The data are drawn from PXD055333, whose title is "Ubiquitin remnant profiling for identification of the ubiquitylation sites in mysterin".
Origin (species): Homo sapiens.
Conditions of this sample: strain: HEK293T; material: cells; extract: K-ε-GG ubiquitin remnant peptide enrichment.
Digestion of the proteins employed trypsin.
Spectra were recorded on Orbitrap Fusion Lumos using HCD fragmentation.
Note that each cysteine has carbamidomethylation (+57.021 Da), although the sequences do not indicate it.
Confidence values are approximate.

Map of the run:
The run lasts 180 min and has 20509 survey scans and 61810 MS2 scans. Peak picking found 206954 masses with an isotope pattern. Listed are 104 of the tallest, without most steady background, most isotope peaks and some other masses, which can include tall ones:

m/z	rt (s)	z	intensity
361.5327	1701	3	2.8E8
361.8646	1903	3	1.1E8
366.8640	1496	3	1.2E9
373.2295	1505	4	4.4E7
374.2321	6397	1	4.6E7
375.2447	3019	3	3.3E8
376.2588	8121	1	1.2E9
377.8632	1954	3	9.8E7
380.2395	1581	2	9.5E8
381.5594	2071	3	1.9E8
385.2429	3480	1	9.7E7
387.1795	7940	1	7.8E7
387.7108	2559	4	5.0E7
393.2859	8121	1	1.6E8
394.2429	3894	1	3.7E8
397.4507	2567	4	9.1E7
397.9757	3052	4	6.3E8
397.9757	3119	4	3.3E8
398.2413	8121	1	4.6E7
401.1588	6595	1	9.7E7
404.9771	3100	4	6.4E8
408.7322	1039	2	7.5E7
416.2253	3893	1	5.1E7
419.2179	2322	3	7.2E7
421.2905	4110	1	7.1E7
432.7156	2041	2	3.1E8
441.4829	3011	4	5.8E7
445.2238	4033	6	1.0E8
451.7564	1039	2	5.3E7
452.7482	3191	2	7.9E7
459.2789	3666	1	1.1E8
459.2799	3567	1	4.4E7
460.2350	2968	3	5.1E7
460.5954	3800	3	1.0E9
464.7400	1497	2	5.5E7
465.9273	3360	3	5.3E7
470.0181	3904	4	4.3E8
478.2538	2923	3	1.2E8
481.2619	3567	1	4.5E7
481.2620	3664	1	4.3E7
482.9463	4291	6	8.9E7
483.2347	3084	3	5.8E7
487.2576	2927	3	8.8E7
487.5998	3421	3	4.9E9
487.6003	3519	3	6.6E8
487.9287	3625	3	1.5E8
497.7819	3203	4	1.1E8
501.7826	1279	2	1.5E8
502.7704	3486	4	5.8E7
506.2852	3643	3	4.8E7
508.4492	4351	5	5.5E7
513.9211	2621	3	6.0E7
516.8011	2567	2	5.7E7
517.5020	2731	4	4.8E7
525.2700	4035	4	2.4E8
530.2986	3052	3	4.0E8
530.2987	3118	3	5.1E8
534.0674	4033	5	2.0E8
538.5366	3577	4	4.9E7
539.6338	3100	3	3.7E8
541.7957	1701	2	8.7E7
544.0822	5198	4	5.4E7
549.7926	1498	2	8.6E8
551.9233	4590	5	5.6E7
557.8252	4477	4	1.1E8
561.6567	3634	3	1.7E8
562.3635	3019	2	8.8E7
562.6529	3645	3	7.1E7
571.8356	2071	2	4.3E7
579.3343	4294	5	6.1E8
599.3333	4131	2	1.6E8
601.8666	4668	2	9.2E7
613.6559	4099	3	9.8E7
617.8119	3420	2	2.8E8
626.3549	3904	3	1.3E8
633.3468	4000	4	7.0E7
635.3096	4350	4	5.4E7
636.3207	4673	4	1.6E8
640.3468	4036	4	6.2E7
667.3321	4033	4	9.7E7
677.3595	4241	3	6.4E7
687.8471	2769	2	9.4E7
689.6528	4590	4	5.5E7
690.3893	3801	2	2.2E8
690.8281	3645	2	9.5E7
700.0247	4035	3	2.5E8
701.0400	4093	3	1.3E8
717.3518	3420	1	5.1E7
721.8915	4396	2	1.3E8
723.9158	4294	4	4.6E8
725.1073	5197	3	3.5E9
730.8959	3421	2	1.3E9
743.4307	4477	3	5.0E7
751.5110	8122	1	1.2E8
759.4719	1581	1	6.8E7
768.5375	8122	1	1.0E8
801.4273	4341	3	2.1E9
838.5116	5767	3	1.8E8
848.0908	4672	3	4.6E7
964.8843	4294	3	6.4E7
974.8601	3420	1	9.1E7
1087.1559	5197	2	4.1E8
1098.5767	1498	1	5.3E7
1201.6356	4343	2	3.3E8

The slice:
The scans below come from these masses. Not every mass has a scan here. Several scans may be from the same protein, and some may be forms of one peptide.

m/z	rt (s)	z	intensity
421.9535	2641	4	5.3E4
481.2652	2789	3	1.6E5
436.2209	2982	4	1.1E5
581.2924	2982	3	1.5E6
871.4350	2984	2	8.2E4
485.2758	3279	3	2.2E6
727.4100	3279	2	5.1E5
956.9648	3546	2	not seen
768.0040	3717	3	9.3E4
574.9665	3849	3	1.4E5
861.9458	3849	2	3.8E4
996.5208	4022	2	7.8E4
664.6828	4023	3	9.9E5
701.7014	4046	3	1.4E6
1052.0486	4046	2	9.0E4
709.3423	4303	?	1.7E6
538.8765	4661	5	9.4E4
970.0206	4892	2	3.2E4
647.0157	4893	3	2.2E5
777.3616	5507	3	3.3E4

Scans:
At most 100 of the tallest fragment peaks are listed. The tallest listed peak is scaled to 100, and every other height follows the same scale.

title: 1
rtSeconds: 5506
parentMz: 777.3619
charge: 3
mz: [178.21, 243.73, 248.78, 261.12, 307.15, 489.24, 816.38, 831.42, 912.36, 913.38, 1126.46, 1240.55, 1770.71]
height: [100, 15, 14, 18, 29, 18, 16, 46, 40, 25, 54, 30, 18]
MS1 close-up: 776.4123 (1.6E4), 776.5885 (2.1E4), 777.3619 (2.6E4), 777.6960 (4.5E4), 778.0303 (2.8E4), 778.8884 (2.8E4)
Ion assignments:
ion	m/z
y2 +CK	307.15
y7	912.36
y9 +DV	1126.46
b6	831.42
internal PY	261.12
internal PYLD	489.24
Rank 1: CFK(+114.04)PALPYLDVDMMDICK (60%)
From: COP9 signalosome complex subunit 3 (COPS3, Q9UNS2), if the peptide is right

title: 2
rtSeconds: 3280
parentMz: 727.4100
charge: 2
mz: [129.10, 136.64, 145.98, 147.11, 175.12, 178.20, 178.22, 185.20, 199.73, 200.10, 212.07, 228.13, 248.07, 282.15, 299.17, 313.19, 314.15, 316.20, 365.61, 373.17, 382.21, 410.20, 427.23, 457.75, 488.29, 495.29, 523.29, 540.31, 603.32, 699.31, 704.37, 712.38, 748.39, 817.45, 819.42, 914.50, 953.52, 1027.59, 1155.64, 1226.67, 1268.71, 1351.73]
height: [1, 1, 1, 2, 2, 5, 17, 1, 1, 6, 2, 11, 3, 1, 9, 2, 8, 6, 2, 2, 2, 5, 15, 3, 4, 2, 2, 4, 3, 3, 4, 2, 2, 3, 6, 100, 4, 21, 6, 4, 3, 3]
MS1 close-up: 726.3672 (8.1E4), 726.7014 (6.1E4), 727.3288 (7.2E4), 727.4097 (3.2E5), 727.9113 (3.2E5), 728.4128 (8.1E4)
Ion assignments:
ion	m/z
y1 +R	175.12
y3 +K(+114.04)A	488.29
y4 +D	603.32
y5 +T	704.37
y6 +L	817.45
y7 +P	914.50
y7(2+)	457.75
y8 +L	1027.59
y9 +Q	1155.64
y10 +A	1226.67
b2 +IN	228.13
b3 +A	299.17
b4 +Q	427.23
b5 +L	540.31
b4-NH3	410.20
b5-NH3	523.29
internal AQ	200.10
internal AQL	313.19
internal NAQ	314.15
Rank 1: INAQLPLTDK(+114.04)AR (99%)
From: Dephospho-CoA kinase domain-containing protein (DCAKD, Q8WVC6)

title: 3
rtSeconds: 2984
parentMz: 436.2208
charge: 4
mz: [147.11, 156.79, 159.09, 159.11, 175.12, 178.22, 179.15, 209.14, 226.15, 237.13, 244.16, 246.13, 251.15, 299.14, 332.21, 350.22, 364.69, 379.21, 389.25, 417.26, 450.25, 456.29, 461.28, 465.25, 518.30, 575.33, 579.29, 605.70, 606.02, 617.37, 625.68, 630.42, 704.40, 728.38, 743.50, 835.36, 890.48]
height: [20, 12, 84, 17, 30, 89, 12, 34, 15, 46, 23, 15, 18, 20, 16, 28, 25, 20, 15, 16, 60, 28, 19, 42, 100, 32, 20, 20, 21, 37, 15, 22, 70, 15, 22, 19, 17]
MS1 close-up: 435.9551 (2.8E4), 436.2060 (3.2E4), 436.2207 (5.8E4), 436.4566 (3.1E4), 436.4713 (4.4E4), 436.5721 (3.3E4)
Ion assignments:
ion	m/z
y1 +R	175.12
y2 +K(+114.04)	417.26
y3 +T	518.30
y4 +V	617.37
y5 +S	704.40
y6 +W	890.48
b2 +HV	237.13
b3 +L	350.22
b4 +D	465.25
b5 +N	579.29
b3-H2O	332.21
b8-NH3	835.36
a2	209.14
imm. W	159.09
Rank 1: HVLDNSGEWSVTK(+114.04)R (99%)
From: Dephospho-CoA kinase domain-containing protein (DCAKD, Q8WVC6)

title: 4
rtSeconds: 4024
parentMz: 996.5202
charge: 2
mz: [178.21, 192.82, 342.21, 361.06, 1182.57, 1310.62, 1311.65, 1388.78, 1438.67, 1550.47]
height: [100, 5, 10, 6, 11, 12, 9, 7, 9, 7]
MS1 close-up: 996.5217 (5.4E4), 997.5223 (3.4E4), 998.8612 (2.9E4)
Ion assignments:
ion	m/z
y8	1182.57
y9 +Q	1310.62
y10 +Q	1438.67
b3 +LLD	342.21
Rank 1: LLDLVQQSCNYK(+114.04)QLR (90%)
From: NHP2-like protein 1 (SNU13, P55769)

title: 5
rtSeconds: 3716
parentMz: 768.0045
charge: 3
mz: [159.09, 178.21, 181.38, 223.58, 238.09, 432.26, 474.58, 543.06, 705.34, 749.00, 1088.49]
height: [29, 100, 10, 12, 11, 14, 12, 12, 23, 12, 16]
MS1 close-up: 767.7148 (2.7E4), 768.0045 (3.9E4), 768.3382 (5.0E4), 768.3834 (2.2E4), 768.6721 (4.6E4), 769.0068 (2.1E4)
Ion assignments:
ion	m/z
y4	432.26
y11	1088.49
imm. W	159.09
Rank 1: (+42.01)-MDWVM(+15.99)K(+114.04)HNGPNDASDGTVR (35%); (+42.01)-M(+15.99)DWVMK(+114.04)HNGPNDASDGTVR (25%)
These differ only in where the modification sits.
From: Heterogeneous nuclear ribonucleoprotein H3 (HNRNPH3, P31942), if the peptide is right

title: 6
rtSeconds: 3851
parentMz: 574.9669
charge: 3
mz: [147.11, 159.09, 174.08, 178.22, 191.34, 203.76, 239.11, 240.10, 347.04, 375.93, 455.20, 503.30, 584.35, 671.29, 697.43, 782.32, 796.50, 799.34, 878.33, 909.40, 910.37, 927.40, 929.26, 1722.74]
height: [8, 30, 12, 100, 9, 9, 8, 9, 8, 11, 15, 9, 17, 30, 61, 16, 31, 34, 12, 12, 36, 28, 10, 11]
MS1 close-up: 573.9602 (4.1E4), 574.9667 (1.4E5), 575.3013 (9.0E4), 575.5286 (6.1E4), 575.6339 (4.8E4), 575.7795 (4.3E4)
Ion assignments:
ion	m/z
y1 +K	147.11
y5	671.29
y6 +Q	799.34
y7 +Q	927.40
b4	584.35
b5 +L	697.43
b6 +V	796.50
y6-NH3	782.32
y7-H2O	909.40
y7-NH3	910.37
y7-H2O(2+)	455.20
Rank 1: K(+114.04)LLDLVQQSCNYK (99%)
From: NHP2-like protein 1 (SNU13, P55769)

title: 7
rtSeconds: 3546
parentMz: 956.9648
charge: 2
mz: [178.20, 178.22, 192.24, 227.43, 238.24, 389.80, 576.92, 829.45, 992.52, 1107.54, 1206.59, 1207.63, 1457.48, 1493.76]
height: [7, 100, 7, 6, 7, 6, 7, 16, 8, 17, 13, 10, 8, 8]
Ion assignments:
ion	m/z
y7	829.45
y8 +Y	992.52
y9 +D	1107.54
y10 +V	1206.59
y13 +GMV	1493.76
Rank 1: AGFSGGMVVDYPNSAK(+114.04)AK (85%)
From: 18S rRNA (guanine-N(7))-methyltransferase (BUD23, O43709)

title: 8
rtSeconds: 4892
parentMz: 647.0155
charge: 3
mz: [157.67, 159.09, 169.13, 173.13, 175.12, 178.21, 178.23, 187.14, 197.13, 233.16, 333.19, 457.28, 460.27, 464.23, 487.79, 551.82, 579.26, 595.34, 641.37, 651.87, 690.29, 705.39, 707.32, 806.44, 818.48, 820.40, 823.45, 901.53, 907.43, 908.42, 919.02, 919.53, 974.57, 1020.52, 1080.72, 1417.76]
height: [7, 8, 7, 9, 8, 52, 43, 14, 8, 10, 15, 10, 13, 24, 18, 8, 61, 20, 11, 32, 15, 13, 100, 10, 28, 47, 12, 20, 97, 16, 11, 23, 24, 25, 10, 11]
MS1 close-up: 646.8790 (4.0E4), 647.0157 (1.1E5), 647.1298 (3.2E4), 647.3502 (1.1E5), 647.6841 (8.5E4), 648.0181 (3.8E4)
Ion assignments:
ion	m/z
y1 +R	175.12
y3 +AS	333.19
y4 +M	464.23
y5 +D	579.26
y6 +Q	707.32
y7 +L	820.40
y8 +S	907.43
y9 +L	1020.52
b3 +LTK(+114.04)	457.28
b5 +TF	705.39
b6 +L	818.48
b7 +T	919.53
b7(2+)	460.27
y6-NH3	690.29
b2-H2O	197.13
b7-H2O	901.53
b9-NH3(2+)	551.82
a2	187.14
Rank 1: LTK(+114.04)TFLTLSLQDMASR (99%)
From: COP9 signalosome complex subunit 3 (COPS3, Q9UNS2)

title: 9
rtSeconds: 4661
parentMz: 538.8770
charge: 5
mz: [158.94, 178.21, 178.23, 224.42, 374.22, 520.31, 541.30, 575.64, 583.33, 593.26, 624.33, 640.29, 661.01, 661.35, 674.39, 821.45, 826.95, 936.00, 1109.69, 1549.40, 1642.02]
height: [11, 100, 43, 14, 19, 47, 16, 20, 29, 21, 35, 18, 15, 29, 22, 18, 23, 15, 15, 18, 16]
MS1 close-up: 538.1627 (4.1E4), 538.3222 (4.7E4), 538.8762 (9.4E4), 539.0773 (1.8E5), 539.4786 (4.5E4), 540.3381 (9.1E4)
Ion assignments:
ion	m/z
y4	583.33
y9(2+)	541.30
y13(2+)	826.95
y15(2+) +FA	936.00
y15(3+)	624.33
b6	593.26
Rank 1: STGEAFVQFASK(+114.04)EIAENALGK(+114.04)HK (35%)
From: Heterogeneous nuclear ribonucleoprotein H3 (HNRNPH3, P31942), if the peptide is right

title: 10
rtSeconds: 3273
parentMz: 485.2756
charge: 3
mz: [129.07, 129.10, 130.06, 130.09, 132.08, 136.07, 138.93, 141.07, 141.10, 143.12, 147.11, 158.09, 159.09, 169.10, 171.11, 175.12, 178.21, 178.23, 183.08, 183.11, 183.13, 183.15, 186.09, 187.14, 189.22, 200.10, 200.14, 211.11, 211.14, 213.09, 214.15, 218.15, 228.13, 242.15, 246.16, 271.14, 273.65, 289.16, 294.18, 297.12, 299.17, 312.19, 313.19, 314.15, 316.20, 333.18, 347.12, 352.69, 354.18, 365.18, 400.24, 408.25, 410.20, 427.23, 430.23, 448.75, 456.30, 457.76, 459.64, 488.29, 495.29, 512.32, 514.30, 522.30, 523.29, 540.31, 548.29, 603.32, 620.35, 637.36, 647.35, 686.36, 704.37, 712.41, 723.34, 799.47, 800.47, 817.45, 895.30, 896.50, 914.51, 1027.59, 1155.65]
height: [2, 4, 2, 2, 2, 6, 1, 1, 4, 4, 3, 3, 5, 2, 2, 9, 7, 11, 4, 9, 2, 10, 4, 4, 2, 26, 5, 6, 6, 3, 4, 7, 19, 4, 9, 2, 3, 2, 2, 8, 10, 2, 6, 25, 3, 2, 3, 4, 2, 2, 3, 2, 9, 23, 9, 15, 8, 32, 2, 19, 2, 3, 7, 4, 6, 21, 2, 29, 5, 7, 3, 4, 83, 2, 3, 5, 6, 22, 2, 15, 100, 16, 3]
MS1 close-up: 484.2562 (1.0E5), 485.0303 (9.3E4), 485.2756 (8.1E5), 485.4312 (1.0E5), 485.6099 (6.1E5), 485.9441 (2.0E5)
The same neutral mass as scan 2, at another charge and at about the same time. Shared peaks include that scan's y3, y4, y5, y6, y7, y7(2+), y8 and y9.
Ion assignments:
ion	m/z
y1 +R	175.12
y2 +A	246.16
y3 +K(+114.04)	488.29
y4 +D	603.32
y5 +T	704.37
y5(2+)	352.69
y6 +L	817.45
y7 +P	914.51
y7(2+)	457.76
y8 +L	1027.59
y8(2+)	514.30
y9 +Q	1155.65
b2 +IN	228.13
b3 +A	299.17
b4 +Q	427.23
b5 +L	540.31
b6 +P	637.36
y1-NH3	158.09
y5-H2O	686.36
y7-H2O	896.50
y7-H2O(2+)	448.75
b2-NH3	211.11
b4-NH3	410.20
b5-H2O	522.30
b5-NH3	523.29
b6-NH3	620.35
a2	200.14
internal LP-CO	183.15
internal NA	186.09
internal AQ	200.10
internal LP	211.14
internal QL-CO	214.15
internal QL	242.15
internal PLT-H2O	294.18
internal PLT	312.19
internal AQL	313.19
internal NAQ	314.15
Rank 1: INAQLPLTDK(+114.04)AR (99%)
From: Dephospho-CoA kinase domain-containing protein (DCAKD, Q8WVC6)

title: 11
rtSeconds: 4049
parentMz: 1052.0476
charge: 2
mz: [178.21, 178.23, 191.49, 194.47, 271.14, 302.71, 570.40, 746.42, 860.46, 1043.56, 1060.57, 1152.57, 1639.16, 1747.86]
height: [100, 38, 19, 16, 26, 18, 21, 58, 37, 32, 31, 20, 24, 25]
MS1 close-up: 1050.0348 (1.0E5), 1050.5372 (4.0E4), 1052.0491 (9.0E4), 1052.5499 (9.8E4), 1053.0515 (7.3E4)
Ion assignments:
ion	m/z
y6	746.42
y7 +N	860.46
y9 +TV	1060.57
y15	1747.86
y9-NH3	1043.56
Rank 1: LK(+114.04)AMDQEITVNPQFVQK (90%)
From: COP9 signalosome complex subunit 3 (COPS3, Q9UNS2)

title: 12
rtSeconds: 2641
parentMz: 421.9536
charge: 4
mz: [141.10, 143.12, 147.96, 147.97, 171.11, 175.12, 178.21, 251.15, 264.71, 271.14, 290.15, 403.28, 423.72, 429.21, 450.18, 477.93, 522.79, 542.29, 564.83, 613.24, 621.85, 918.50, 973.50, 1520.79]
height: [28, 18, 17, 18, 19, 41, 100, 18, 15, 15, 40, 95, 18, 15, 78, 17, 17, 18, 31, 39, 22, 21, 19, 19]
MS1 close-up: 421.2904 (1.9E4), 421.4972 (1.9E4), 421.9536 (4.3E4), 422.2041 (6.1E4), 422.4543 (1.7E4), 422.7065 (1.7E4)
Ion assignments:
ion	m/z
y1 +R	175.12
y2 +D	290.15
y3 +C	450.18
y4 +Y	613.24
b7	973.50
Rank 1: YMK(+114.04)HTVVVYCDR (90%)
From: Dephospho-CoA kinase domain-containing protein (DCAKD, Q8WVC6)

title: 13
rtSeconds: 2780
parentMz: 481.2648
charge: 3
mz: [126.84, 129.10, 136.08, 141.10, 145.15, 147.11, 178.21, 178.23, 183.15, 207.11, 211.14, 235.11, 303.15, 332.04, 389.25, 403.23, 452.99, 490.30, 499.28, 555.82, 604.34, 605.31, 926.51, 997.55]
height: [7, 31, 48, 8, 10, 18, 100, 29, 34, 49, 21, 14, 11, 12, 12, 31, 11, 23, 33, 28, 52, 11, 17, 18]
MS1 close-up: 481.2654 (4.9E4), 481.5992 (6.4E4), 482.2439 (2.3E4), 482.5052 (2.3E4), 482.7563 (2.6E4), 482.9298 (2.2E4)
Ion assignments:
ion	m/z
y1 +K	147.11
y2 +K(+114.04)	389.25
y3 +T	490.30
y7	926.51
y8 +A	997.55
y8(2+)	499.28
y9(2+) +L	555.82
y10(2+) +P	604.34
y10(3+)	403.23
b2 +AY	235.11
y1-H2O	129.10
a2	207.11
internal PL-CO	183.15
internal PL	211.14
imm. Y	136.08
Rank 1: AYPLADAHLTK(+114.04)K (99%)
From: NHP2-like protein 1 (SNU13, P55769)

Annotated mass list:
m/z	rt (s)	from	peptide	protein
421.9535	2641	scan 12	YMK(+114.04)HTVVVYCDR	DCAKD
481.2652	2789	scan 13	AYPLADAHLTK(+114.04)K	SNU13
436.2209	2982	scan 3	HVLDNSGEWSVTK(+114.04)R	DCAKD
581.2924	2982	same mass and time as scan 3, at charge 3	HVLDNSGEWSVTK(+114.04)R	DCAKD
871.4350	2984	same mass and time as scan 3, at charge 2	HVLDNSGEWSVTK(+114.04)R	DCAKD
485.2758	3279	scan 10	INAQLPLTDK(+114.04)AR	DCAKD
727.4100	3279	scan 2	INAQLPLTDK(+114.04)AR	DCAKD
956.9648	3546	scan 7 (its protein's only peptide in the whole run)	AGFSGGMVVDYPNSAK(+114.04)AK	BUD23 (rests on one peptide)
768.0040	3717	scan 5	(+42.01)-MDWVM(+15.99)K(+114.04)HNGPNDASDGTVR (only a guess)	HNRNPH3, if the peptide is right
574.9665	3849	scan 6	K(+114.04)LLDLVQQSCNYK	SNU13
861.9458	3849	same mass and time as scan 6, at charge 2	K(+114.04)LLDLVQQSCNYK	SNU13
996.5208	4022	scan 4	LLDLVQQSCNYK(+114.04)QLR	SNU13
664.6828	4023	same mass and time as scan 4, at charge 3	LLDLVQQSCNYK(+114.04)QLR	SNU13
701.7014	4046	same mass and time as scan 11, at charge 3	LK(+114.04)AMDQEITVNPQFVQK	COPS3
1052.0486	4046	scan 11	LK(+114.04)AMDQEITVNPQFVQK	COPS3
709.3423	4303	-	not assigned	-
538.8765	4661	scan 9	STGEAFVQFASK(+114.04)EIAENALGK(+114.04)HK (only a guess)	HNRNPH3, if the peptide is right
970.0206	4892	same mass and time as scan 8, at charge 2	LTK(+114.04)TFLTLSLQDMASR	COPS3
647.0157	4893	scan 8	LTK(+114.04)TFLTLSLQDMASR	COPS3
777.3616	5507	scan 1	CFK(+114.04)PALPYLDVDMMDICK (uncertain)	COPS3, if the peptide is right

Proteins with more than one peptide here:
- Scans 2, 3, 10 and 12: 3 peptides of Dephospho-CoA kinase domain-containing protein (DCAKD, Q8WVC6). These scans cover residues 126-137, 159-170 and 174-187 of its 231 residues.
- Scans 4, 6 and 13: 3 peptides of NHP2-like protein 1 (SNU13, P55769). These scans cover residues 10-36 of its 128 residues.
- Scans 8 and 11: 2 peptides of COP9 signalosome complex subunit 3 (COPS3, Q9UNS2). These scans cover residues 310-325 and 390-406 of its 423 residues. Scan 1 may belong here too.